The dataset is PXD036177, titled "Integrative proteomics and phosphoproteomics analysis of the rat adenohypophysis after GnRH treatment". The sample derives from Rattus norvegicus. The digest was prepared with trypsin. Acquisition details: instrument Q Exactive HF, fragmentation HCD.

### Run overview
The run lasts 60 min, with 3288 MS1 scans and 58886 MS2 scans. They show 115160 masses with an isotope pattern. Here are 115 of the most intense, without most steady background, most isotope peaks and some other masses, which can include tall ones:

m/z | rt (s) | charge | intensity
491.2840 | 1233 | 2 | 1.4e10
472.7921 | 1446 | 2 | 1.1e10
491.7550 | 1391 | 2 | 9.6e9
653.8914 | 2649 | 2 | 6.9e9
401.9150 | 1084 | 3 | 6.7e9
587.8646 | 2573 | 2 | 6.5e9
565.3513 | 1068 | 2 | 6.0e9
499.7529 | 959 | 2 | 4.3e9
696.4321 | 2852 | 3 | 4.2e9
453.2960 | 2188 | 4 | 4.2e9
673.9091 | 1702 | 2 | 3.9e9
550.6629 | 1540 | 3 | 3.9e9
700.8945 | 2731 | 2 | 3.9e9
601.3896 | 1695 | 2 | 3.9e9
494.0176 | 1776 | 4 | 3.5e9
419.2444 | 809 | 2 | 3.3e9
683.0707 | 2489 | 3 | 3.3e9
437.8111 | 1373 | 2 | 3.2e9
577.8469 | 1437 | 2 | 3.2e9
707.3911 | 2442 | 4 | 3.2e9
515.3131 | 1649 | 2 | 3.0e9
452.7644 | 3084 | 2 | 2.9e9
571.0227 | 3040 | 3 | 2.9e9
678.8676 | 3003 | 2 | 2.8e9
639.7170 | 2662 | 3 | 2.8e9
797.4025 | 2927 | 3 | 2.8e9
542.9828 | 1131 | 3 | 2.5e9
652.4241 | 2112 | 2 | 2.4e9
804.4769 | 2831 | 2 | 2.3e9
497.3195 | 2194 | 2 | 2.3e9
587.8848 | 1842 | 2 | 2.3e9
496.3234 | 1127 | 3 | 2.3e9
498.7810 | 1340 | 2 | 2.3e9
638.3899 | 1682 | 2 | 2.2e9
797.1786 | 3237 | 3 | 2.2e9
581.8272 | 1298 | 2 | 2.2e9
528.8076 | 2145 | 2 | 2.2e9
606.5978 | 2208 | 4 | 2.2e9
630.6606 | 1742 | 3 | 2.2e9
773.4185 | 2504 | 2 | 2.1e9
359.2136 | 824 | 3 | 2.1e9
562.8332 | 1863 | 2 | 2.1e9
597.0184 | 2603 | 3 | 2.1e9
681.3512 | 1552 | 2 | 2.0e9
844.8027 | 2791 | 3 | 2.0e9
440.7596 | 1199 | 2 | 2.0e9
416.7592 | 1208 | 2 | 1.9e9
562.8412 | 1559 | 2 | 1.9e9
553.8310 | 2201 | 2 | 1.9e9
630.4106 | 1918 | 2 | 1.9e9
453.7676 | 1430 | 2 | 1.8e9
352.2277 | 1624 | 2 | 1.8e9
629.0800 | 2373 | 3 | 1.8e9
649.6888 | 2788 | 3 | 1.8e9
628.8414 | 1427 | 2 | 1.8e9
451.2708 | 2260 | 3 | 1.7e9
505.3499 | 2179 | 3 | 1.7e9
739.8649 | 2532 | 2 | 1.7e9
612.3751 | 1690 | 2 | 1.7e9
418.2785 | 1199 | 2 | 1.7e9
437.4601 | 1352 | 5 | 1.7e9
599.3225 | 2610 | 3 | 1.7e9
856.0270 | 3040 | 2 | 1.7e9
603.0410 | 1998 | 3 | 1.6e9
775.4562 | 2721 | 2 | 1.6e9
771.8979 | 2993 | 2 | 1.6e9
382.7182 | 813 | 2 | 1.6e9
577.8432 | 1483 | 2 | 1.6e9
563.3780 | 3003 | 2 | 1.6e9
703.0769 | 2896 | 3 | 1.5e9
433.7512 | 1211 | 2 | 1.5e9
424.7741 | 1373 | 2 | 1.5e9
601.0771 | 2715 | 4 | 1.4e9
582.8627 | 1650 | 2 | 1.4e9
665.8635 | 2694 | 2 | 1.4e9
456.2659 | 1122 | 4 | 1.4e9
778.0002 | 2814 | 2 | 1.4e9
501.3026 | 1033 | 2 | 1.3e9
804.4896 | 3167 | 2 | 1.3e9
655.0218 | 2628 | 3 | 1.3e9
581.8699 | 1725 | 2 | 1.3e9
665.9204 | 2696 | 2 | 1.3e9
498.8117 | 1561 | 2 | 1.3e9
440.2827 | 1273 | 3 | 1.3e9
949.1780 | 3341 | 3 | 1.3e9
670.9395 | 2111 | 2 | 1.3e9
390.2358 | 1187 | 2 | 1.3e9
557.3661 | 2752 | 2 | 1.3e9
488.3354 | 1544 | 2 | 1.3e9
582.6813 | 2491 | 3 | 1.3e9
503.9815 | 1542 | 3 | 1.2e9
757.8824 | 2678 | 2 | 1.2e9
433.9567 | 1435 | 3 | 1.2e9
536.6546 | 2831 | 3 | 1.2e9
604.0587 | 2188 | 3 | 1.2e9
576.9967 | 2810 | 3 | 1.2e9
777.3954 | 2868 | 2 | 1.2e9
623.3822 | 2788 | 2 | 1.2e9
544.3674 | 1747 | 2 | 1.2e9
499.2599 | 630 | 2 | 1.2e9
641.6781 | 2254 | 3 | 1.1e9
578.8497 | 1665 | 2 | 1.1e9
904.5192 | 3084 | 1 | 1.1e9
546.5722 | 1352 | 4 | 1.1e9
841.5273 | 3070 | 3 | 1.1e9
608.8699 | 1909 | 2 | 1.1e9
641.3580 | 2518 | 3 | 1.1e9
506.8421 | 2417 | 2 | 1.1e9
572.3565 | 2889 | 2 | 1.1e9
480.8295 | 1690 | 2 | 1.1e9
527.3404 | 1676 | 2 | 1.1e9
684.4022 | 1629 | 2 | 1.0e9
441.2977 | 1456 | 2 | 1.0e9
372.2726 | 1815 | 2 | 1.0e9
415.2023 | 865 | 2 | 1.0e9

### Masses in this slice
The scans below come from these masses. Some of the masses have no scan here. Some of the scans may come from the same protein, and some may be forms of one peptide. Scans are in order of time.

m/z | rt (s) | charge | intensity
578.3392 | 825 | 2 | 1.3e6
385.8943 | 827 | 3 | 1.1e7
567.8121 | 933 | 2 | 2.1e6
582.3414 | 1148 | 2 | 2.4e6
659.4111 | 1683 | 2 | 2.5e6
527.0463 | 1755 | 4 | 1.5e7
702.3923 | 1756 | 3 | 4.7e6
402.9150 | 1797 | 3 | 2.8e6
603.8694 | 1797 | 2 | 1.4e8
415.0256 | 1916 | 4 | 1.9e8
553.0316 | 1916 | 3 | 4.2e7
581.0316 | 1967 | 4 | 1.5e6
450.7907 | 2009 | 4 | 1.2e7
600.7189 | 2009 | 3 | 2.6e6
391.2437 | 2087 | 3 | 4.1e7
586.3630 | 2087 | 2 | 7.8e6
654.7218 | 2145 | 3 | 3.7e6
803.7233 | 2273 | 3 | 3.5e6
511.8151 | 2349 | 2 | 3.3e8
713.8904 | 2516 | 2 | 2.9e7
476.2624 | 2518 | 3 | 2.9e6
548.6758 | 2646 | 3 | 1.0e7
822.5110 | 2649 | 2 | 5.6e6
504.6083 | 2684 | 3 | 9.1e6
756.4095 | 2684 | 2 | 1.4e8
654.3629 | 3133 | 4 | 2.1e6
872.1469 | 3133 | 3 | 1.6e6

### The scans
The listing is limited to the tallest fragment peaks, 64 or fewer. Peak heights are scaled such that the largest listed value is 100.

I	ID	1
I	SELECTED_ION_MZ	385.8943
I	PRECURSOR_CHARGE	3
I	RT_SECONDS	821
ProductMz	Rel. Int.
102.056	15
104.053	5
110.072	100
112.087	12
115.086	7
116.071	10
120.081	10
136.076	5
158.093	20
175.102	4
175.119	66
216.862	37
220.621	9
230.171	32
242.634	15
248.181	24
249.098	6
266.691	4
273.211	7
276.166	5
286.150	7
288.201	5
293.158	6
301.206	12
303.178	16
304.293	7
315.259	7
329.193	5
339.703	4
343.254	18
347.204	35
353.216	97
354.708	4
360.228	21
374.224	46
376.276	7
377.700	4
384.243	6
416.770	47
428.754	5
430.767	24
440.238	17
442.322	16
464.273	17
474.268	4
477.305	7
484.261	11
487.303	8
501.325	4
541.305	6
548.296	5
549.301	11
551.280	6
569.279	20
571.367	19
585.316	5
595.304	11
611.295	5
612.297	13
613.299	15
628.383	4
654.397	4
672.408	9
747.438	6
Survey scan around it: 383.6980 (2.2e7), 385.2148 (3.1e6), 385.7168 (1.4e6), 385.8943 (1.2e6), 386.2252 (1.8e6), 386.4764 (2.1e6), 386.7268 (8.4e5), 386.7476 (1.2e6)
Peak annotations: 175.119 [y(1) +R] | 276.166 [y(2) +T] | 347.204 [y(3) +A] | 484.261 [y(4) +H] | 242.634 [y(4)^2] | 585.316 [y(5) +T] | 293.158 [y(5)^2] | 343.254 [b(1) +(tmt)-L] | 442.322 [b(2) +V] | 571.367 [b(3) +E] | 672.408 [b(4) +T] | 158.093 [y(1)-NH3] | 329.193 [y(3)-H2O] | 654.397 [b(4)-H2O] | 315.259 [a(1)] | 102.056 [imm E] | 110.072 [imm H] | 112.087 [imm R-NH3] | 230.171 [tag ion]
Plausible peptides: {"(tmt)-LVETHATR": "almost certain, 99%"}
From: Amyloid beta precursor like protein 1 (Aplp1, A6J9X4)

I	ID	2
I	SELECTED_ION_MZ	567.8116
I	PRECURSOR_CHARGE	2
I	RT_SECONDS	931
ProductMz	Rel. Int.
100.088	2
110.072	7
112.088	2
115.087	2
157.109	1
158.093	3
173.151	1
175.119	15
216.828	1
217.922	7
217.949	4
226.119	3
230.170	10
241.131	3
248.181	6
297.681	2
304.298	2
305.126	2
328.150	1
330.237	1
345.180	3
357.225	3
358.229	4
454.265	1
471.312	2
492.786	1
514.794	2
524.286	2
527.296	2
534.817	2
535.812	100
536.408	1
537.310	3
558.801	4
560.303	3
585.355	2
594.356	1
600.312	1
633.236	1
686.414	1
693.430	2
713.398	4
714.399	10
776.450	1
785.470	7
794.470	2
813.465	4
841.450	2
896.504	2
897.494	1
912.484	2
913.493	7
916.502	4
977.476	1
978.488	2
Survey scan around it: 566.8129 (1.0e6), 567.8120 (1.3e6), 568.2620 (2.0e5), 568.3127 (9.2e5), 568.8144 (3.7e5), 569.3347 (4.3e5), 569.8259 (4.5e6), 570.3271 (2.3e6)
Peak annotations: 175.119 [y(1) +R] | 358.229 [b(1) +(tmt)-Q] | 471.312 [b(2) +I] | 585.355 [b(3) +N] | 714.399 [b(4) +E] | 813.465 [b(5) +V] | 157.109 [y(1)-H2O] | 158.093 [y(1)-NH3] | 305.126 [y(2)-NH3] | 357.225 [y(3)-CH4SO] | 600.312 [y(5)-CH4SO] | 713.398 [y(6)-CH4SO] | 896.504 [b(6)-CH4SO] | 330.237 [a(1)] | 785.470 [a(5)] | 535.812 [parent-CH4SO^2] | 558.801 [parent-H2O^2] | 112.088 [imm R-NH3] | 230.170 [tag ion]
Plausible peptides: {"(tmt)-QINEVM(ox)R": "almost certain, 99%"}
From: Amyloid beta precursor like protein 1 (Aplp1, A6J9X4)

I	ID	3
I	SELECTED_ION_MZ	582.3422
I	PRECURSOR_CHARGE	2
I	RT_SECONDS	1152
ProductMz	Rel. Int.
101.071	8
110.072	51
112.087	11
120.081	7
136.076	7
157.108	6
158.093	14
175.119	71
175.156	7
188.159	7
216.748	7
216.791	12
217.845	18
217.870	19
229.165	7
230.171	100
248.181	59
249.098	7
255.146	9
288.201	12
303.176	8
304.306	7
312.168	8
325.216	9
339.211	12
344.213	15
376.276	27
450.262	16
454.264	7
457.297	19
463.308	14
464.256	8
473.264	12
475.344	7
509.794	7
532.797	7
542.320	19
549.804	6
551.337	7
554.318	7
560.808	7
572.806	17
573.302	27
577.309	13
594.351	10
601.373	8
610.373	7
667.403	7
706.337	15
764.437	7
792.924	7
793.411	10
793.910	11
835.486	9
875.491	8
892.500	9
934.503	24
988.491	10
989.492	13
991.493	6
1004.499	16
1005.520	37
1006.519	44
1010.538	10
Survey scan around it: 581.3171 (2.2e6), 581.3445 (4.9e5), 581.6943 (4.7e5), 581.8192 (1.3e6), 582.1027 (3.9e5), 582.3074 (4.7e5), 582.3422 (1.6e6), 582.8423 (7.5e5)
Peak annotations: no assignments
Plausible peptides: unidentified

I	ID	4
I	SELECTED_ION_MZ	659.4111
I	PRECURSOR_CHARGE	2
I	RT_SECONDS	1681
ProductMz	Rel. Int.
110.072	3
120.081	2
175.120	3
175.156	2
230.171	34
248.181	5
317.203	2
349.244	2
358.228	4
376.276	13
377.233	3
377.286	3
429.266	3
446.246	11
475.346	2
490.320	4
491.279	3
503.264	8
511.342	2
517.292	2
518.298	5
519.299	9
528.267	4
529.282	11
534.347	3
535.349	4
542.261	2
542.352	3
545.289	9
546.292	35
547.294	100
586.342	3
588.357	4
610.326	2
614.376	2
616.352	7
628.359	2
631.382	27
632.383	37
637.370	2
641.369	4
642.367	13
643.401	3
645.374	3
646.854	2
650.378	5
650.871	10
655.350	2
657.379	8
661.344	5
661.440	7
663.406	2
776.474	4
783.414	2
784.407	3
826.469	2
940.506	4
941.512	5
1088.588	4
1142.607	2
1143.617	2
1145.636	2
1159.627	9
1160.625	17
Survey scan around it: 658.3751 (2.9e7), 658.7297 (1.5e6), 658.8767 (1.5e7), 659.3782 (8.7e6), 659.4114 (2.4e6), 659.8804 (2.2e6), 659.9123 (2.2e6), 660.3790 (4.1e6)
Peak annotations: 376.276 [y(1) +K(tmt)] | 475.346 [y(2) +V] | 661.440 [y(4) +SV] | 776.474 [y(5) +N(deam)] | 358.228 [b(1) +(tmt)-Q] | 429.266 [b(2) +A] | 542.352 [b(3) +L] | 657.379 [b(4) +N(deam)] | 230.171 [tag ion]
Plausible peptides: {"(tmt)-QALN(deam)SVVK(tmt)": "more likely than not, 70%", "other": "less likely, 30%"}
From: TBC1 domain family member 23 (Tbc1d23, D4AAH9), if the peptide is right

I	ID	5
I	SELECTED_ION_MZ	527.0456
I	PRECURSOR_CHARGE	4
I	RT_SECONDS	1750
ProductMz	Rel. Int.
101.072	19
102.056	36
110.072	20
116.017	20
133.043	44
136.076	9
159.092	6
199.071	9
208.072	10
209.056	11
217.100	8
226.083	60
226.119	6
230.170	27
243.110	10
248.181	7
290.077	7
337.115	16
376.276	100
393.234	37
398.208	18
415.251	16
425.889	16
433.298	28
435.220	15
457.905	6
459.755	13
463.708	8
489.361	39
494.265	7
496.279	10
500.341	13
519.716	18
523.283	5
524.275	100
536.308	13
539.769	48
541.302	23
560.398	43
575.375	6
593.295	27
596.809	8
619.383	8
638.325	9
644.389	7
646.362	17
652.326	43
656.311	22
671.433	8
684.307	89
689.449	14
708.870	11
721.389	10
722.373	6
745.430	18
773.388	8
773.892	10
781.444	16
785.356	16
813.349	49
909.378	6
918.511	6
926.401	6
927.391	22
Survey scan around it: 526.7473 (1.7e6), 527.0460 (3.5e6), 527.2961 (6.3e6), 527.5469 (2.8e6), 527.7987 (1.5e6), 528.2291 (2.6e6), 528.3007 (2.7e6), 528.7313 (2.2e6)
Peak annotations: 376.276 [y(1) +K(tmt)] | 489.361 [y(2) +L] | 560.398 [y(3) +A] | 689.449 [y(4) +E] | 644.389 [b(4)] | 781.444 [b(5) +H] | 918.511 [b(6) +H] | 459.755 [b(6)^2] | 539.769 [b(7)^2 +C(cam)] | 652.326 [b(9)^2 +PQ] | 435.220 [b(9)^3] | 708.870 [b(10)^2 +L] | 773.388 [b(11)^2 +E] | 671.433 [y(4)-H2O] | 101.072 [imm Q] | 102.056 [imm E] | 110.072 [imm H] | 133.043 [imm C(cam)] | 230.170 [tag ion] | 773.892 [b(11)^2 iso1]
Plausible peptides: {"(tmt)-AETLHHC(cam)PQLEALK(tmt)": "almost certain, 99%"}
From: Huntingtin-associated protein 1 (Hap1, P54256)

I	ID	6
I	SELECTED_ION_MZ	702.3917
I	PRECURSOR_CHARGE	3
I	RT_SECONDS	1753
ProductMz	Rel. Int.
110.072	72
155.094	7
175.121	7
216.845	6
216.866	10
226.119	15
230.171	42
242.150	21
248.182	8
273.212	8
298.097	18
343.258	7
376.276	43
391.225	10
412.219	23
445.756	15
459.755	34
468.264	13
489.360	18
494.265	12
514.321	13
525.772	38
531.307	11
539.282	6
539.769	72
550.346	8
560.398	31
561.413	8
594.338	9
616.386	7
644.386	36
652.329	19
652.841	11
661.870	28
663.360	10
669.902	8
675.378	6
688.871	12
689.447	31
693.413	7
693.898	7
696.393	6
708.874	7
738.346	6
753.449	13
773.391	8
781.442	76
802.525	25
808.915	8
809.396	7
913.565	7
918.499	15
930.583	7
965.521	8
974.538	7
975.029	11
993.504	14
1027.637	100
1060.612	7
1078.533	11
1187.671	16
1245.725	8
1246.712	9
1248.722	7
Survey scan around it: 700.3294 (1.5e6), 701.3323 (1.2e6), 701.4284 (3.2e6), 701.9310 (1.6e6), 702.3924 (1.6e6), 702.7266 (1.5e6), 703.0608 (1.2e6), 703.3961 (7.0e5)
The same neutral mass as scan 5, in a different charge state and at about the same time. The peaks in common include scan 5's b(7)^2, b(9)^2, b(10)^2, b(11)^2, y(1), y(2), y(3) and y(4).
Peak annotations: 376.276 [y(1) +K(tmt)] | 489.360 [y(2) +L] | 560.398 [y(3) +A] | 689.447 [y(4) +E] | 802.525 [y(5) +L] | 930.583 [y(6) +Q] | 1027.637 [y(7) +P] | 514.321 [y(7)^2] | 1187.671 [y(8) +C(cam)] | 594.338 [y(8)^2] | 644.386 [b(4)] | 781.442 [b(5) +H] | 391.225 [b(5)^2] | 918.499 [b(6) +H] | 459.755 [b(6)^2] | 1078.533 [b(7) +C(cam)] | 539.769 [b(7)^2] | 652.329 [b(9)^2 +PQ] | 708.874 [b(10)^2 +L] | 773.391 [b(11)^2 +E] | 808.915 [b(12)^2 +A] | 913.565 [y(6)-NH3] | 273.212 [a(1)] | 616.386 [a(4)] | 753.449 [a(5)] | 696.393 [parent-H2O^3] | 226.119 [int(PQ)] | 242.150 [int(QL)] | 298.097 [int(HC(cam))] | 539.282 [int(PQLEA)] | 110.072 [imm H] | 230.171 [tag ion]
Plausible peptides: {"(tmt)-AETLHHC(cam)PQLEALK(tmt)": "almost certain, 99%"}
From: Huntingtin-associated protein 1 (Hap1, P54256)

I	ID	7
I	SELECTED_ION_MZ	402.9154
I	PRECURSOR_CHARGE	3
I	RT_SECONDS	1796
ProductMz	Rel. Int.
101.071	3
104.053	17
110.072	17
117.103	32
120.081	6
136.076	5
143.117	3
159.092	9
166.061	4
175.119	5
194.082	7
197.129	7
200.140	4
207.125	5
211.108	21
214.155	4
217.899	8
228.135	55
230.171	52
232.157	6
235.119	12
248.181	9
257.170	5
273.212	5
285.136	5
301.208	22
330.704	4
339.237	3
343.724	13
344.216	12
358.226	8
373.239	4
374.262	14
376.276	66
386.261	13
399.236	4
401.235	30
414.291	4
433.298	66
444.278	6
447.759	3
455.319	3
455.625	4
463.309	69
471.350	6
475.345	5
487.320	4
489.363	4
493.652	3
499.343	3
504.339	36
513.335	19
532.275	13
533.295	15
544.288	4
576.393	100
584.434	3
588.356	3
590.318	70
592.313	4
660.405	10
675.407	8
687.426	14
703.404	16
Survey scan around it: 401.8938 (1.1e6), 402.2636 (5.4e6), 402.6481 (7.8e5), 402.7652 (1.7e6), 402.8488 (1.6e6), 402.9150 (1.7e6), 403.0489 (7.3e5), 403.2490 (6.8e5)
Peak annotations: 376.276 [y(1) +K(tmt)] | 433.298 [y(2) +G] | 504.339 [y(3) +A] | 301.208 [b(1) +(tmt)-A] | 533.295 [b(3) +TM] | 590.318 [b(4) +G] | 703.404 [b(5) +L] | 273.212 [a(1)] | 374.262 [a(2)] | 675.407 [a(5)] | 104.053 [imm M] | 230.171 [tag ion]
Plausible peptides: {"(tmt)-ATMGLAGK(tmt)": "almost certain, 99%"}
From: Alpha-1,3/1,6-mannosyltransferase ALG2 (Alg2, A6KJG8)

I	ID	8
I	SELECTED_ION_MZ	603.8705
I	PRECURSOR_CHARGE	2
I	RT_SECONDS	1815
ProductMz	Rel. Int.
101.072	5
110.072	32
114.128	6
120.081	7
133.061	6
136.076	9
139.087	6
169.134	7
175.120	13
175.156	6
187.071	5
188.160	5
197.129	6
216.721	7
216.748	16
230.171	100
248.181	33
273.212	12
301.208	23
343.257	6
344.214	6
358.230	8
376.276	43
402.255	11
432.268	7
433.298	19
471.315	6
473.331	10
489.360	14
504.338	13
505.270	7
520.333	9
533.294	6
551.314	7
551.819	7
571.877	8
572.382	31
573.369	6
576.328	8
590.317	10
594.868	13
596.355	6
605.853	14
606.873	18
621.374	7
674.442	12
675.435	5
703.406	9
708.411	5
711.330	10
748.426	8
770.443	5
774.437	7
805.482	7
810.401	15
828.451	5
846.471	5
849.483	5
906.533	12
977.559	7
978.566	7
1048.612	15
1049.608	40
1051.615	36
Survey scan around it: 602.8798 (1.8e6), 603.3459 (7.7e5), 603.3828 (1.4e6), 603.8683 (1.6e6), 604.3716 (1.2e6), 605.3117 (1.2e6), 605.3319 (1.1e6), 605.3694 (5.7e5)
The same neutral mass as scan 7, at another charge and at about the same time. The peaks in common include that scan's b(1), b(3), b(4), b(5), y(1), y(2) and y(3).
Peak annotations: 376.276 [y(1) +K(tmt)] | 433.298 [y(2) +G] | 504.338 [y(3) +A] | 674.442 [y(5) +GL] | 805.482 [y(6) +M] | 906.533 [y(7) +T] | 301.208 [b(1) +(tmt)-A] | 402.255 [b(2) +T] | 533.294 [b(3) +M] | 590.317 [b(4) +G] | 703.406 [b(5) +L] | 774.437 [b(6) +A] | 273.212 [a(1)] | 594.868 [parent-H2O^2] | 230.171 [tag ion]
Plausible peptides: {"(tmt)-ATMGLAGK(tmt)": "almost certain, 99%"}
From: Alpha-1,3/1,6-mannosyltransferase ALG2 (Alg2, A6KJG8)

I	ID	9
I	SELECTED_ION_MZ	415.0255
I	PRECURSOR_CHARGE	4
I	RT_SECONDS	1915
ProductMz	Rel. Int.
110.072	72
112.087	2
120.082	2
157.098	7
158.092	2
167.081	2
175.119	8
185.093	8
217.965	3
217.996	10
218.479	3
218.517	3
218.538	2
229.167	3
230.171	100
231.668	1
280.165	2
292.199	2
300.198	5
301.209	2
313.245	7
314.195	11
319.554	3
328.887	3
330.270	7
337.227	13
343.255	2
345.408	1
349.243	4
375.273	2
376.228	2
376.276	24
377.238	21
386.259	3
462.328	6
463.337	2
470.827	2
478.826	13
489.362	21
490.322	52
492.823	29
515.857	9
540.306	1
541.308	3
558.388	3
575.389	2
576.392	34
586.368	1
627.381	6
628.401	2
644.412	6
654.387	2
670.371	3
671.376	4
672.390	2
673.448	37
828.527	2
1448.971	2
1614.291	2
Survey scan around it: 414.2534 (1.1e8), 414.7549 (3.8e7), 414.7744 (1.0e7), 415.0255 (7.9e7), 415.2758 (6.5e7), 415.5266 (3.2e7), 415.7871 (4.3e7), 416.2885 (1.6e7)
Peak annotations: 376.276 [y(1) +K(tmt)] | 489.362 [y(2) +L] | 576.392 [y(3) +S] | 673.448 [y(4) +P] | 337.227 [y(4)^2] | 515.857 [y(5)^2 +K(tmt)] | 377.238 [b(1) +(tmt)-F] | 490.322 [b(2) +I] | 627.381 [b(3) +H] | 314.195 [b(3)^2] | 492.823 [b(4)^2 +K(tmt)] | 328.887 [b(4)^3] | 558.388 [y(3)-H2O] | 575.389 [y(6)-H2O^2] | 349.243 [a(1)] | 462.328 [a(2)] | 157.098 [int(PS-CO)] | 167.081 [int(PS-H2O)] | 185.093 [int(PS)] | 110.072 [imm H] | 120.082 [imm F] | 230.171 [tag ion]
Plausible peptides: {"(tmt)-FIHK(tmt)PSLK(tmt)": "almost certain, 99%"}
From: Alpha-1,3/1,6-mannosyltransferase ALG2 (Alg2, A6KJG8)

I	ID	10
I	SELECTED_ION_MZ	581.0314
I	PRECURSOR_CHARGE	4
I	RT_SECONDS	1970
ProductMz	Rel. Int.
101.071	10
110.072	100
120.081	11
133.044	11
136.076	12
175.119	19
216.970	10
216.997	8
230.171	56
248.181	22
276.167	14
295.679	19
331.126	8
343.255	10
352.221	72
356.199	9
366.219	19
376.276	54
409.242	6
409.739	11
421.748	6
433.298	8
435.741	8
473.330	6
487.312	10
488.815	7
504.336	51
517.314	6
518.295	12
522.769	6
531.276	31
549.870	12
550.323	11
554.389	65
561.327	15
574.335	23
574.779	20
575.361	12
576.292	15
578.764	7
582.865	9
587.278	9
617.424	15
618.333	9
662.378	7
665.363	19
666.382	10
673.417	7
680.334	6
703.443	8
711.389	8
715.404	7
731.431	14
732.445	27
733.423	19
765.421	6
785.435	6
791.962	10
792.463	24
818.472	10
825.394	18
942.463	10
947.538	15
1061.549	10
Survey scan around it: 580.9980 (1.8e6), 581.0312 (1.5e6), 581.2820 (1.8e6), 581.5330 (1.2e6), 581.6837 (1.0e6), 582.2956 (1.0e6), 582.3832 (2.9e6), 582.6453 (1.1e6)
Peak annotations: 175.119 [y(1) +R] | 276.167 [y(2) +T] | 518.295 [y(4) +IE] | 665.363 [y(5) +F] | 825.394 [y(6) +C(cam)] | 587.278 [y(9)^2 +PNH] | 343.255 [b(1) +(tmt)-I] | 561.327 [b(2) +W(diox)] | 662.378 [b(3) +T] | 435.741 [b(5)^2 +AH] | 574.779 [b(7)^2 +YD] | 680.334 [b(9)^2 +PN] | 578.764 [y(9)-NH3^2] | 715.404 [b(4)-H2O] | 110.072 [imm H] | 120.081 [imm F] | 133.044 [imm C(cam)] | 136.076 [imm Y] | 230.171 [tag ion]
Plausible peptides: {"(tmt)-IW(diox)TAHYDPNHC(cam)FIETR": "highly likely, 90%"}
From: Alpha-1,3/1,6-mannosyltransferase ALG2 (Alg2, A6KJG8)

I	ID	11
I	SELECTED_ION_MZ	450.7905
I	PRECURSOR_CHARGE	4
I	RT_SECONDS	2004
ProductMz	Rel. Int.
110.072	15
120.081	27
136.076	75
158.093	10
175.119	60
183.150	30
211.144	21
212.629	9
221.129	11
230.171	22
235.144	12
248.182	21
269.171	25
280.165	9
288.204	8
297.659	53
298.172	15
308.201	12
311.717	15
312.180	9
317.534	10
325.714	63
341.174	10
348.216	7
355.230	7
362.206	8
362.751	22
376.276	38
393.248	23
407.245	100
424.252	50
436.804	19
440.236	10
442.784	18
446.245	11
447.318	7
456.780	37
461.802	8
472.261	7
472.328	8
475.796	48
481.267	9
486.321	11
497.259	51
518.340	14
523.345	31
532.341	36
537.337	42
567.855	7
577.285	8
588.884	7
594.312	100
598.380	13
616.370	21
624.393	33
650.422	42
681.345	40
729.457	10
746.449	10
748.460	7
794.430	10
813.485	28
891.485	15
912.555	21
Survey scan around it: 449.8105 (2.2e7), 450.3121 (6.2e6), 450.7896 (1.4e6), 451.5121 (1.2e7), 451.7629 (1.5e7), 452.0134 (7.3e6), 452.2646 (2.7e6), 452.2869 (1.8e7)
Peak annotations: 376.276 [y(1) +K(tmt)] | 523.345 [y(2) +F] | 624.393 [y(3) +T] | 362.751 [b(2)^2 +(tmt)-K(tmt)H] | 475.796 [b(4)^2 +PE] | 317.534 [b(4)^3] | 532.341 [b(5)^2 +L] | 355.230 [b(5)^3] | 588.884 [b(6)^2 +I] | 110.072 [imm H] | 120.081 [imm F] | 230.171 [tag ion]
Plausible peptides: {"(tmt)-K(tmt)HPELITFK(tmt)": "almost certain, 99%"}
From: TBC1 domain family member 23 (Tbc1d23, D4AAH9)
Another precursor seems to contribute: (tmt)-GHLLYVPLSPGQHR [z=4] - 175.119 [y(1)] | 312.180 [y(2)] | 424.252 [b(2)] | 440.236 [y(3)] | 497.259 [y(4)] | 537.337 [b(3)] | 594.312 [y(5)] | 650.422 [b(4)] | 681.345 [y(6)] | 794.430 [y(7)] | 813.485 [b(5)] | 891.485 [y(8)] | 912.555 [b(6)]

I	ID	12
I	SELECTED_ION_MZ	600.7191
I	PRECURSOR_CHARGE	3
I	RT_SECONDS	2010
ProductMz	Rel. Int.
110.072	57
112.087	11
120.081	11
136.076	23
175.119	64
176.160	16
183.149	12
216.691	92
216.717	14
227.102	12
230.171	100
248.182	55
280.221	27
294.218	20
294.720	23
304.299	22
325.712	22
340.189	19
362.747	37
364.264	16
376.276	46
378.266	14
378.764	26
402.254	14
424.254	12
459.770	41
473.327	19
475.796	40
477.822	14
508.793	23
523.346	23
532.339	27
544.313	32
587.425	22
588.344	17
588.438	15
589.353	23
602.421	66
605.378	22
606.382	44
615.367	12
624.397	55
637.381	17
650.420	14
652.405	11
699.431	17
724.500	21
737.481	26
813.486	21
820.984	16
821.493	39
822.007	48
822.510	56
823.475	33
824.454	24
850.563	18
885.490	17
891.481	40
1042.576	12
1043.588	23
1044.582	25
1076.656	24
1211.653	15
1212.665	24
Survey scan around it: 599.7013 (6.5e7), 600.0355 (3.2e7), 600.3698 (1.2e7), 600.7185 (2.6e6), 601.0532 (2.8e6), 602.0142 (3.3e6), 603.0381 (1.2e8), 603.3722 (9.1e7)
The same neutral mass as scan 11, in a different charge state and at about the same time. Shared peaks include that scan's b(2)^2, b(4)^2, b(5)^2, y(1), y(2) and y(3).
Peak annotations: 376.276 [y(1) +K(tmt)] | 523.346 [y(2) +F] | 624.397 [y(3) +T] | 737.481 [y(4) +I] | 850.563 [y(5) +L] | 1076.656 [y(7) +PE] | 587.425 [b(1) +(tmt)-K(tmt)] | 294.218 [b(1)^2] | 362.747 [b(2)^2 +H] | 475.796 [b(4)^2 +PE] | 532.339 [b(5)^2 +L] | 606.382 [y(3)-H2O] | 340.189 [int(PEL)] | 110.072 [imm H] | 120.081 [imm F] | 230.171 [tag ion]
Plausible peptides: {"(tmt)-K(tmt)HPELITFK(tmt)": "almost certain, 99%"}
From: TBC1 domain family member 23 (Tbc1d23, D4AAH9)

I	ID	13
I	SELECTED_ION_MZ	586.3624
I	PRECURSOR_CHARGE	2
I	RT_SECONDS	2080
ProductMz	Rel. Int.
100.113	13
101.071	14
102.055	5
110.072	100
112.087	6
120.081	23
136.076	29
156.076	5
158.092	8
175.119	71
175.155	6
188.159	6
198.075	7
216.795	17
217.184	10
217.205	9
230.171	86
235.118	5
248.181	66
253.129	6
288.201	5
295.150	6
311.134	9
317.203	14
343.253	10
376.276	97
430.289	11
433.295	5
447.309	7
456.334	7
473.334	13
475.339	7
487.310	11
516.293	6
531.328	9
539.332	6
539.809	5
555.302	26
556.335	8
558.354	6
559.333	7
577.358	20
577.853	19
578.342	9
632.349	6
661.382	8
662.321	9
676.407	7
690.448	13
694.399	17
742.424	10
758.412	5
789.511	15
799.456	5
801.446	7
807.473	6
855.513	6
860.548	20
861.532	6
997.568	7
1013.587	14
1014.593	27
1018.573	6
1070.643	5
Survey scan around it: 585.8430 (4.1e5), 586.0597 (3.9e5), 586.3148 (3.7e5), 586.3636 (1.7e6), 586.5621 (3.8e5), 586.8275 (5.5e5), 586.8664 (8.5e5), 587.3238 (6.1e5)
Peak annotations: 175.119 [y(1) +R] | 855.513 [y(7)] | 317.203 [b(1) +(tmt)-S] | 430.289 [b(2) +I] | 577.358 [b(3) +F] | 690.448 [b(4) +L] | 789.511 [b(5) +V] | 860.548 [b(6) +A] | 158.092 [y(1)-NH3] | 295.150 [y(2)-NH3] | 578.342 [y(5)-NH3] | 577.853 [parent-NH3^2] | 110.072 [imm H] | 112.087 [imm R-NH3] | 120.081 [imm F] | 230.171 [tag ion]
Plausible peptides: {"(tmt)-SIFLVAHR": "almost certain, 99%"}
From: Signal peptidase complex subunit 2 (Spcs2, D3ZD11)

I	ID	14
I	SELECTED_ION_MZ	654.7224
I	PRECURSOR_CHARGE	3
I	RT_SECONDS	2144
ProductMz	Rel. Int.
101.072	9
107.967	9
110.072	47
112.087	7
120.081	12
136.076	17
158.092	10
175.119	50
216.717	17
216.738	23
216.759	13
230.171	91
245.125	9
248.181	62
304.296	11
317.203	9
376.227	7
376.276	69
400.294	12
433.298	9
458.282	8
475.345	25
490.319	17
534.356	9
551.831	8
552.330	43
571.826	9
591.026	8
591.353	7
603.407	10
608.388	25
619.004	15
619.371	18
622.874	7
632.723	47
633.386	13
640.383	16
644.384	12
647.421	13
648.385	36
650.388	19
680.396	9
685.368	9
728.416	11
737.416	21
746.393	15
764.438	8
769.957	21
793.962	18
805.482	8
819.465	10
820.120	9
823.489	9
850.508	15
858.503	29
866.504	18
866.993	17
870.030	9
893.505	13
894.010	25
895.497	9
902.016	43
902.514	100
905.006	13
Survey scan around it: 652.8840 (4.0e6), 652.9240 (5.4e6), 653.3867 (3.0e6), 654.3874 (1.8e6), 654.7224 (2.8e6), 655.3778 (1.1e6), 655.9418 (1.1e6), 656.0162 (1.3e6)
Peak annotations: 175.119 [y(1) +R] | 858.503 [y(8)] | 608.388 [y(9)^2 +K(tmt)] | 317.203 [b(1) +(tmt)-S] | 746.393 [b(5)] | 552.330 [b(6)^2 +K(tmt)] | 650.388 [b(8)^2 +PV] | 737.416 [b(10)^2 +SS] | 793.962 [b(11)^2 +L] | 850.508 [b(12)^2 +L] | 894.010 [b(13)^2 +S] | 158.092 [y(1)-NH3] | 245.125 [y(2)-NH3] | 644.384 [y(6)-H2O] | 728.416 [b(10)-H2O^2] | 648.385 [parent-H2O^3] | 112.087 [imm R-NH3] | 230.171 [tag ion]
Plausible peptides: {"(tmt)-SNSVEK(tmt)PVSSLLSR picked at isotope +1": "almost certain, 99%"}
From: Ena/VASP-like protein (Evl, O08719)

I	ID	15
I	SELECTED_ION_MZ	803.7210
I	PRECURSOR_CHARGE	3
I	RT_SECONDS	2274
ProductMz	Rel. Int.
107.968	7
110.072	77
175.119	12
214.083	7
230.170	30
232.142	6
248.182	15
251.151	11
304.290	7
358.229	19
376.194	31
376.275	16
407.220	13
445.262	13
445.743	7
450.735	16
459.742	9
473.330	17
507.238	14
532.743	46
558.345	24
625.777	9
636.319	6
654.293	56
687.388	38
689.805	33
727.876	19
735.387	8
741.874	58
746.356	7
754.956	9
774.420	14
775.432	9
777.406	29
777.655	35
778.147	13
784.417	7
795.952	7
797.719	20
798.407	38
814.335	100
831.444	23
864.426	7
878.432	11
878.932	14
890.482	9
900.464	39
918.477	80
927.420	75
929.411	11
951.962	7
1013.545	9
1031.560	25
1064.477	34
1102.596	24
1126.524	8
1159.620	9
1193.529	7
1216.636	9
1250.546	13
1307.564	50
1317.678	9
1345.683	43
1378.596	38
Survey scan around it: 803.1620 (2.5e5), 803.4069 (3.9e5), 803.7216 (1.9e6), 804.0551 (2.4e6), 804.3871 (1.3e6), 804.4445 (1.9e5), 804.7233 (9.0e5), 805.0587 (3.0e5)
Peak annotations: 175.119 [y(1) +R] | 232.142 [y(2) +G] | 376.194 [y(4) +GS] | 507.238 [y(5) +M] | 814.335 [y(7) +C(cam)F] | 927.420 [y(8) +L] | 1064.477 [y(9) +H] | 532.743 [y(9)^2] | 1193.529 [y(10) +E] | 1250.546 [y(11) +G] | 625.777 [y(11)^2] | 1307.564 [y(12) +G] | 1378.596 [y(13) +A] | 689.805 [y(13)^2] | 358.229 [b(1) +(tmt)-Q] | 445.262 [b(2) +S] | 558.345 [b(3) +I] | 687.388 [b(4) +E] | 774.420 [b(5) +S] | 831.444 [b(6) +G] | 918.477 [b(7) +S] | 1031.560 [b(8) +I] | 1102.596 [b(9) +A] | 1159.620 [b(10) +G] | 1216.636 [b(11) +G] | 1345.683 [b(12) +E] | 741.874 [b(13)^2 +H] | 878.432 [b(15)^2 +LC(cam)] | 951.962 [b(16)^2 +F] | 900.464 [b(7)-H2O] | 1013.545 [b(8)-H2O] | 890.482 [a(7)] | 797.719 [parent-H2O^3] | 251.151 [int(HL)] | 110.072 [imm H] | 230.170 [tag ion] | 878.932 [b(15)^2 iso1]
Plausible peptides: {"(tmt)-QSIESGSIAGGEHLC(cam)FMGSGR": "almost certain, 99%"}
From: TBC1 domain family member 23 (Tbc1d23, D4AAH9)

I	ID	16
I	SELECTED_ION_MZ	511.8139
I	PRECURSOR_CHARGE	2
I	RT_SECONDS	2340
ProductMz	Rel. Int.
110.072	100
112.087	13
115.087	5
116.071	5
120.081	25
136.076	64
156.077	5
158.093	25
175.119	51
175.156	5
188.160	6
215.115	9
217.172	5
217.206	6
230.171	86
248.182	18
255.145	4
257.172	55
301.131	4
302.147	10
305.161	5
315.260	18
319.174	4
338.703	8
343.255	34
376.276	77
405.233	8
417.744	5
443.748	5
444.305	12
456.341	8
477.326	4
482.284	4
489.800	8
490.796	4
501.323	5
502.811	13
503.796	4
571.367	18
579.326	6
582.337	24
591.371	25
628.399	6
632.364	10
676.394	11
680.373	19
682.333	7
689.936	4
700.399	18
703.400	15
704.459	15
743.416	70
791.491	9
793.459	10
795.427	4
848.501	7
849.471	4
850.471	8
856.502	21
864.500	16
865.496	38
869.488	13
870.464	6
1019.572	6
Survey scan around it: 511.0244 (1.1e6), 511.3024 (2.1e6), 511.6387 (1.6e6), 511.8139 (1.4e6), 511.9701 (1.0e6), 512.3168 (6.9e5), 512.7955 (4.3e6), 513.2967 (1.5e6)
Peak annotations: 175.119 [y(1) +R] | 319.174 [y(3) +SG] | 579.326 [y(5) +FI] | 680.373 [y(6) +T] | 343.255 [b(1) +(tmt)-L] | 444.305 [b(2) +T] | 591.371 [b(3) +F] | 704.459 [b(4) +I] | 791.491 [b(5) +S] | 848.501 [b(6) +G] | 158.093 [y(1)-NH3] | 215.115 [y(2)-NH3] | 302.147 [y(3)-NH3] | 315.260 [a(1)] | 502.811 [parent-H2O^2] | 112.087 [imm R-NH3] | 120.081 [imm F] | 230.171 [tag ion]
Plausible peptides: {"(tmt)-LTFISGR": "almost certain, 99%"}
From: Signal peptidase complex subunit 2 (Spcs2, D3ZD11)

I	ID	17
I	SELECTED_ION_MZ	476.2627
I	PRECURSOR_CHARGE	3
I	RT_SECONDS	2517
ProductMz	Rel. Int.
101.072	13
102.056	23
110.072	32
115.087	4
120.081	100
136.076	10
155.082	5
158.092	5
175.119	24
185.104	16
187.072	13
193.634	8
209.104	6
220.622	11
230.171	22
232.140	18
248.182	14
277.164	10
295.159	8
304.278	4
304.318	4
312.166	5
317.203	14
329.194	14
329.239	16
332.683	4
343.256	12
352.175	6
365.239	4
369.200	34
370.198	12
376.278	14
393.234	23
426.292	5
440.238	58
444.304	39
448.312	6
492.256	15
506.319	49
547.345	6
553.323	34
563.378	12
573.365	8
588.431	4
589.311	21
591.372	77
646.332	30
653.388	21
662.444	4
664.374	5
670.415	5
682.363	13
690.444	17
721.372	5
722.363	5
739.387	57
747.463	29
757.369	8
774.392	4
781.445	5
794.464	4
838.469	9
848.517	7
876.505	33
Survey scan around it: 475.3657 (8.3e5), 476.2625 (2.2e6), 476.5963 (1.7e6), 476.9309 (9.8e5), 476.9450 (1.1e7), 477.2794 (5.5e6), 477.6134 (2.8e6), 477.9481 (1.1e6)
Peak annotations: 175.119 [y(1) +R] | 329.194 [y(3) +GP] | 492.256 [y(4) +Y] | 589.311 [y(5) +P] | 295.159 [y(5)^2] | 646.332 [y(6) +G] | 774.392 [y(7) +Q] | 393.234 [b(1) +(tmt)-Y] | 506.319 [b(2) +I] | 653.388 [b(3) +F] | 781.445 [b(4) +Q] | 838.469 [b(5) +G] | 158.092 [y(1)-NH3] | 312.166 [y(3)-NH3] | 757.369 [y(7)-NH3] | 365.239 [a(1)] | 101.072 [imm Q] | 120.081 [imm F] | 136.076 [imm Y] | 230.171 [tag ion]
Plausible peptides: {"(tmt)-YIFQGPYGPR": "almost certain, 99%"}
From: Huntingtin-associated protein 1 (Hap1, P54256)
Another precursor seems to contribute: (tmt)-LTFVGELAHGR [z=3] - 232.140 [y(2)] | 369.200 [y(3)] | 440.238 [y(4)] | 444.304 [b(2)] | 553.323 [y(5)] | 591.372 [b(3)] | 682.363 [y(6)] | 690.444 [b(4)] | 739.387 [y(7)] | 747.463 [b(5)] | 876.505 [b(6)]

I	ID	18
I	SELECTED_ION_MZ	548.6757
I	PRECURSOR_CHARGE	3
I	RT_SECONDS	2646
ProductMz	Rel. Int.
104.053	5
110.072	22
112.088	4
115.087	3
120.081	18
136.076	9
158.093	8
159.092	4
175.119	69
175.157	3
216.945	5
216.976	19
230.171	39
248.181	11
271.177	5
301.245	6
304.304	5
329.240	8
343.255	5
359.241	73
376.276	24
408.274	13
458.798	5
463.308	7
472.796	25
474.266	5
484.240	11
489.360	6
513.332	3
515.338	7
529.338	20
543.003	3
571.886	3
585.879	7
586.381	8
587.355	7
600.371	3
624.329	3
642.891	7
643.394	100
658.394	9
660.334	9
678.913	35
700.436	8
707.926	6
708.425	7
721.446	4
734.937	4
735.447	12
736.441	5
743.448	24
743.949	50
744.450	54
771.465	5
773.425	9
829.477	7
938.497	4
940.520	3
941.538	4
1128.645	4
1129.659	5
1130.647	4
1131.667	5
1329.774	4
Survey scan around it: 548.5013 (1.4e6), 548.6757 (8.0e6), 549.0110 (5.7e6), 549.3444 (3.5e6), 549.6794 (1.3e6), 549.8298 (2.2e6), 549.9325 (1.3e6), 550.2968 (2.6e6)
Peak annotations: 175.119 [y(1) +R] | 359.241 [y(3) +AI] | 474.266 [y(4) +D] | 587.355 [y(5) +I] | 700.436 [y(6) +I] | 829.477 [y(7) +E] | 658.394 [y(9)^2 +K(tmt)E] | 329.240 [b(1) +(tmt)-V] | 408.274 [b(3)^2 +K(tmt)E] | 472.796 [b(4)^2 +E] | 529.338 [b(5)^2 +I] | 585.879 [b(6)^2 +I] | 643.394 [b(7)^2 +D] | 678.913 [b(8)^2 +A] | 735.447 [b(9)^2 +I] | 158.093 [y(1)-NH3] | 271.177 [y(2)-NH3] | 940.520 [y(8)-H2O] | 301.245 [a(1)] | 543.003 [parent-NH3^3] | 112.088 [imm R-NH3] | 230.171 [tag ion] | 586.381 [b(6)^2 iso1]
Plausible peptides: {"(tmt)-VK(tmt)EEIIDAIR": "almost certain, 99%"}
From: Ena/VASP-like protein (Evl, O08719)

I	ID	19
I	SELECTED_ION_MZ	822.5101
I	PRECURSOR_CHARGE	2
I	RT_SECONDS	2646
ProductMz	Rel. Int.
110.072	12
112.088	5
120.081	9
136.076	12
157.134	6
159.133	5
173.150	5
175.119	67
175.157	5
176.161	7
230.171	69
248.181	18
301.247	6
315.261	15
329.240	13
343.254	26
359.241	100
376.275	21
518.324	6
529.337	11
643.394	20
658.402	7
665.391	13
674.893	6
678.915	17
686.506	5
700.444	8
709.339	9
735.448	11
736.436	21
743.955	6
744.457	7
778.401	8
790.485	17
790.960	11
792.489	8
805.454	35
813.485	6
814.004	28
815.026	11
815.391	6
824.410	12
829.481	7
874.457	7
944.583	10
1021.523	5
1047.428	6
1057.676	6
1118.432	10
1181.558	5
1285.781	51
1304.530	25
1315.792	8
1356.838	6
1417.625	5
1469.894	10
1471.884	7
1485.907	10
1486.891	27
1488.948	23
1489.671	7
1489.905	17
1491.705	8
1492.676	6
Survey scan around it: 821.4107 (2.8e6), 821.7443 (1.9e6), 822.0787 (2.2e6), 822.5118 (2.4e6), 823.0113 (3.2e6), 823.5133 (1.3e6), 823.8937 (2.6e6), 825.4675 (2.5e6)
Same neutral mass as scan 18, at another charge and at about the same time. Shared peaks include that scan's b(7)^2, b(8)^2, b(9)^2, y(1), y(3), y(6), y(7) and y(9)^2.
Peak annotations: 175.119 [y(1) +R] | 359.241 [y(3) +AI] | 700.444 [y(6) +IID] | 829.481 [y(7) +E] | 1315.792 [y(9) +K(tmt)E] | 658.402 [y(9)^2] | 329.240 [b(1) +(tmt)-V] | 686.506 [b(2) +K(tmt)] | 944.583 [b(4) +EE] | 1057.676 [b(5) +I] | 529.337 [b(5)^2] | 1285.781 [b(7) +ID] | 643.394 [b(7)^2] | 1356.838 [b(8) +A] | 678.915 [b(8)^2] | 1469.894 [b(9) +I] | 735.448 [b(9)^2] | 301.247 [a(1)] | 814.004 [parent-NH3^2] | 112.088 [imm R-NH3] | 230.171 [tag ion]
Plausible peptides: {"(tmt)-VK(tmt)EEIIDAIR": "almost certain, 99%"}
From: Ena/VASP-like protein (Evl, O08719)

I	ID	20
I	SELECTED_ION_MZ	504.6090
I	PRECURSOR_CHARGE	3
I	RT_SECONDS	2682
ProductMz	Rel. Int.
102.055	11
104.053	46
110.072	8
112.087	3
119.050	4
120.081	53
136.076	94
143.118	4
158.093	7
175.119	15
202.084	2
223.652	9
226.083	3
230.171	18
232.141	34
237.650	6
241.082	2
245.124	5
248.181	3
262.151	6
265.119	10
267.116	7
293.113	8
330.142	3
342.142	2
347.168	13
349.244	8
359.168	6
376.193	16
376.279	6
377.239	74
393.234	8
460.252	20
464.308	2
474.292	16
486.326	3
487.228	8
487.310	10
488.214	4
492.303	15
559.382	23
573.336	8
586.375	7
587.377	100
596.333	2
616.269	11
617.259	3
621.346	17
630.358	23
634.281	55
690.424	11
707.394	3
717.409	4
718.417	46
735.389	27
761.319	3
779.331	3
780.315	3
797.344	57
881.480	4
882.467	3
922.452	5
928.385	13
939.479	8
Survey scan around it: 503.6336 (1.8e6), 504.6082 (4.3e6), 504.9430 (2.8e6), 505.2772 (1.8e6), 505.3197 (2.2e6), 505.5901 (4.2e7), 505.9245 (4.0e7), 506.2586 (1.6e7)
Peak annotations: 175.119 [y(1) +R] | 232.141 [y(2) +G] | 347.168 [y(3) +D] | 460.252 [y(4) +I] | 573.336 [y(5) +L] | 630.358 [y(6) +G] | 393.234 [b(1) +(tmt)-Y] | 492.303 [b(2) +V] | 621.346 [b(3) +E] | 735.389 [b(4) +N] | 939.479 [b(6) +FG] | 158.093 [y(1)-NH3] | 330.142 [y(3)-NH3] | 474.292 [b(2)-H2O] | 922.452 [b(6)-NH3] | 464.308 [a(2)] | 707.394 [a(4)] | 102.055 [imm E] | 112.087 [imm R-NH3] | 120.081 [imm F] | 136.076 [imm Y] | 230.171 [tag ion]
Plausible peptides: {"(tmt)-YVENFGLIDGR": "almost certain, 99%"}
From: Signal peptidase complex subunit 2 (Spcs2, D3ZD11)
Another precursor seems to contribute: (tmt)-FPLMYEENSR [z=3] - 262.151 [y(2)] | 376.193 [y(3)] | 587.377 [b(3)] | 634.281 [y(5)] | 718.417 [b(4)] | 797.344 [y(6)] | 881.480 [b(5)] | 928.385 [y(7)]

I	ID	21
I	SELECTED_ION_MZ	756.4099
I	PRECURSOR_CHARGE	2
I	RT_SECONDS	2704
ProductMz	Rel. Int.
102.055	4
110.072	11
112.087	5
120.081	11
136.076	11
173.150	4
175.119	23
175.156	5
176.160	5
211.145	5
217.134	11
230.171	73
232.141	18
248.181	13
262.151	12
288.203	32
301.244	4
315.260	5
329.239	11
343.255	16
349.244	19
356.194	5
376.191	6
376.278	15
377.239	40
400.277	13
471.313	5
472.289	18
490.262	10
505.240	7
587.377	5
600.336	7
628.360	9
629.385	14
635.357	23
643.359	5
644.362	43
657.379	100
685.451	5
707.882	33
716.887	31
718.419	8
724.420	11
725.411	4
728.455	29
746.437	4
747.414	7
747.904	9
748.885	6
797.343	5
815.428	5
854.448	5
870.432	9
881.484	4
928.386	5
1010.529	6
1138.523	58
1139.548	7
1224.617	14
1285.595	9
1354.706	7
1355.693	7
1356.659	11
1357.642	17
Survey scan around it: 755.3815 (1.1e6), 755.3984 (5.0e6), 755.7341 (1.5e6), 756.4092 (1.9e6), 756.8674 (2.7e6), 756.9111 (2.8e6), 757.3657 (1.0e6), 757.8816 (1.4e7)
Peak annotations: 175.119 [y(1) +R] | 232.141 [y(2) +G] | 747.414 [parent-H2O^2] | 747.904 [parent-NH3^2] | 102.055 [imm E] | 112.087 [imm R-NH3] | 120.081 [imm F] | 136.076 [imm Y] | 230.171 [tag ion]
Plausible peptides: {"(tmt)-YVENFGLIDGR": "about even, 60%", "other": "about even, 40%"}
From: Signal peptidase complex subunit 2 (Spcs2, D3ZD11), if the peptide is right

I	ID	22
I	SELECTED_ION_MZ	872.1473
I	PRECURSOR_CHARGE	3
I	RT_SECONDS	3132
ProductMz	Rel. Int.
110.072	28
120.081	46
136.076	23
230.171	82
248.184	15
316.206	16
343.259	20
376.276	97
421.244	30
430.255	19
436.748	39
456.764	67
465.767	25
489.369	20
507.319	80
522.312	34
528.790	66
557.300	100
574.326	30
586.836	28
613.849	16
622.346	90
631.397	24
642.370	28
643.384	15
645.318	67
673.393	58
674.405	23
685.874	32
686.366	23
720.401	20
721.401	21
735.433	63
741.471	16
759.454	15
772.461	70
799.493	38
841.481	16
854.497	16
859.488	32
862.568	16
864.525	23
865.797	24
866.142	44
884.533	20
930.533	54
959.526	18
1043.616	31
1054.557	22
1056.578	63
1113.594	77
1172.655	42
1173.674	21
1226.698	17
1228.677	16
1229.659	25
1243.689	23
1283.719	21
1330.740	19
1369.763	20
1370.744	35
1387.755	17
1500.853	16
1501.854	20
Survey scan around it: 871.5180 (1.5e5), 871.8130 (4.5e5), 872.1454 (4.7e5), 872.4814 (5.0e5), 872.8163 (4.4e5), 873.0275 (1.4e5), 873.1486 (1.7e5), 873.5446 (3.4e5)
Peak annotations: 376.276 [y(1) +K(tmt)] | 507.319 [y(2) +M] | 622.346 [y(3) +D] | 735.433 [y(4) +L] | 436.748 [y(5)^2 +H] | 959.526 [y(6) +S] | 1056.578 [y(7) +P] | 528.790 [y(7)^2] | 1113.594 [y(8) +G] | 557.300 [y(8)^2] | 1226.698 [y(9) +L] | 613.849 [y(9)^2] | 1283.719 [y(10) +G] | 1370.744 [y(11) +S] | 685.874 [y(11)^2] | 721.401 [y(12)^2 +A] | 574.326 [b(3) +(tmt)-MNV] | 673.393 [b(4) +V] | 772.461 [b(5) +V] | 859.488 [b(6) +S] | 930.533 [b(7) +A] | 1043.616 [b(8) +L] | 1172.655 [b(9) +E] | 1243.689 [b(10) +A] | 1330.740 [b(11) +S] | 1387.755 [b(12) +G] | 1500.853 [b(13) +L] | 854.497 [y(5)-H2O] | 841.481 [b(6)-H2O] | 1369.763 [b(12)-H2O] | 865.797 [parent-H2O^3] | 866.142 [parent-NH3^3] | 110.072 [imm H] | 230.171 [tag ion] | 1501.854 [b(13) iso1]
Plausible peptides: {"(tmt)-MNVVVSALEASGLGPSHLDMK(tmt) picked at isotope +1": "almost certain, 99%"}
From: Huntingtin-associated protein 1 (Hap1, P54256)

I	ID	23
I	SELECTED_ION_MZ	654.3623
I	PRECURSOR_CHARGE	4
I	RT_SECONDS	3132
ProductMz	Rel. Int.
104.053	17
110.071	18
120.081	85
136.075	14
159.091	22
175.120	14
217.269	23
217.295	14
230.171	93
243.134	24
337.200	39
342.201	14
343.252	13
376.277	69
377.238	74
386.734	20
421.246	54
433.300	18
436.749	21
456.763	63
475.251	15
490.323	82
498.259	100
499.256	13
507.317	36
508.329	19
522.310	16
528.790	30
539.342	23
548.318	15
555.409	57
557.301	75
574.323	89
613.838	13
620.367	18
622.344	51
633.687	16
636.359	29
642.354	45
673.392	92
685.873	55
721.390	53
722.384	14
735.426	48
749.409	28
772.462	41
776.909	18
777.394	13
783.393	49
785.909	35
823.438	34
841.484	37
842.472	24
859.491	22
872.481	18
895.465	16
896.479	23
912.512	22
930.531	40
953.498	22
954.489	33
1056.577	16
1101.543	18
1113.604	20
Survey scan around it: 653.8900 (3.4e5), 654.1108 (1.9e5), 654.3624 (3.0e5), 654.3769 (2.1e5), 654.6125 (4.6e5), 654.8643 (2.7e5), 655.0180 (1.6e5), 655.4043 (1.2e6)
Peak annotations: 376.277 [y(1) +K(tmt)] | 507.317 [y(2) +M] | 622.344 [y(3) +D] | 735.426 [y(4) +L] | 872.481 [y(5) +H] | 436.749 [y(5)^2] | 1056.577 [y(7) +PS] | 528.790 [y(7)^2] | 1113.604 [y(8) +G] | 557.301 [y(8)^2] | 613.838 [y(9)^2 +L] | 642.354 [y(10)^2 +G] | 685.873 [y(11)^2 +S] | 721.390 [y(12)^2 +A] | 785.909 [y(13)^2 +E] | 475.251 [b(2) +(tmt)-MN] | 574.323 [b(3) +V] | 673.392 [b(4) +V] | 772.462 [b(5) +V] | 859.491 [b(6) +S] | 930.531 [b(7) +A] | 776.909 [y(13)-H2O^2] | 777.394 [y(13)-NH3^2] | 841.484 [b(6)-H2O] | 842.472 [b(6)-NH3] | 912.512 [b(7)-H2O] | 243.134 [int(LE)] | 104.053 [imm M] | 110.071 [imm H] | 230.171 [tag ion]
Plausible peptides: {"(tmt)-MNVVVSALEASGLGPSHLDMK(tmt) picked at isotope +1": "almost certain, 99%"}
From: Huntingtin-associated protein 1 (Hap1, P54256)

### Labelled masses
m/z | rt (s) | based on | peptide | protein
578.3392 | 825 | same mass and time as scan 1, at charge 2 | (tmt)-LVETHATR | Aplp1
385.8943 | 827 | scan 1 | (tmt)-LVETHATR | Aplp1
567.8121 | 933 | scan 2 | (tmt)-QINEVM(ox)R | Aplp1
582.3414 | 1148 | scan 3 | unassigned | -
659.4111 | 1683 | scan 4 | (tmt)-QALN(deam)SVVK(tmt) (uncertain) | Tbc1d23, if the peptide is right
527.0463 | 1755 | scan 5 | (tmt)-AETLHHC(cam)PQLEALK(tmt) | Hap1
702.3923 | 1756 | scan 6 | (tmt)-AETLHHC(cam)PQLEALK(tmt) | Hap1
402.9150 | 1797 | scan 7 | (tmt)-ATMGLAGK(tmt) | Alg2
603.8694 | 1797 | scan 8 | (tmt)-ATMGLAGK(tmt) | Alg2
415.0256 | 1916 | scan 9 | (tmt)-FIHK(tmt)PSLK(tmt) | Alg2
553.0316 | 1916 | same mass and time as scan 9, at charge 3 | (tmt)-FIHK(tmt)PSLK(tmt) | Alg2
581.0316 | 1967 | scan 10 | (tmt)-IW(diox)TAHYDPNHC(cam)FIETR | Alg2
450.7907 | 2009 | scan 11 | (tmt)-K(tmt)HPELITFK(tmt) | Tbc1d23
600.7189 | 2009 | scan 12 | (tmt)-K(tmt)HPELITFK(tmt) | Tbc1d23
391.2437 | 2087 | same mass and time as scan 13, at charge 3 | (tmt)-SIFLVAHR | Spcs2
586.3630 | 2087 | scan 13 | (tmt)-SIFLVAHR | Spcs2
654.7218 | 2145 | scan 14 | (tmt)-SNSVEK(tmt)PVSSLLSR picked at isotope +1 | Evl
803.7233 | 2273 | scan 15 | (tmt)-QSIESGSIAGGEHLC(cam)FMGSGR | Tbc1d23
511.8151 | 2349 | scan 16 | (tmt)-LTFISGR | Spcs2
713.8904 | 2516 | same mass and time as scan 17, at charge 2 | (tmt)-YIFQGPYGPR | Hap1
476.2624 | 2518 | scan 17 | (tmt)-YIFQGPYGPR | Hap1
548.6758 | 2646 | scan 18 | (tmt)-VK(tmt)EEIIDAIR | Evl
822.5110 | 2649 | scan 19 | (tmt)-VK(tmt)EEIIDAIR | Evl
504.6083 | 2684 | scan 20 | (tmt)-YVENFGLIDGR | Spcs2
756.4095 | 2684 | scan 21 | (tmt)-YVENFGLIDGR (uncertain) | Spcs2, if the peptide is right
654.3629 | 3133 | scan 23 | (tmt)-MNVVVSALEASGLGPSHLDMK(tmt) picked at isotope +1 | Hap1
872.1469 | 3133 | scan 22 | (tmt)-MNVVVSALEASGLGPSHLDMK(tmt) picked at isotope +1 | Hap1

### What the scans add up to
- Scans 1 and 2: 2 peptides of Amyloid beta precursor like protein 1 (Aplp1, A6J9X4). These scans cover residues 328-334 and 376-383 of its 654 residues.
- Scans 5, 6, 17, 22 and 23: 3 peptides of Huntingtin-associated protein 1 (Hap1, P54256). These scans cover residues 81-90, 259-272 and 533-553 of its 629 residues.
- Scans 7, 8, 9 and 10: 3 peptides of Alpha-1,3/1,6-mannosyltransferase ALG2 (Alg2, A6KJG8). These scans cover residues 49-64 and 376-391 of its 415 residues.
- Scans 11, 12 and 15: 2 peptides of TBC1 domain family member 23 (Tbc1d23, D4AAH9). These scans cover residues 385-405 and 649-657 of its 699 residues. Scan 4 may belong here too.
- Scans 13, 16 and 20: 3 peptides of Signal peptidase complex subunit 2 (Spcs2, D3ZD11). These scans cover residues 74-84, 138-145 and 174-180 of its 226 residues. Scan 21 may belong here too.
- Scans 14, 18 and 19: 2 peptides of Ena/VASP-like protein (Evl, O08719). These scans cover residues 333-346 and 402-411 of its 420 residues.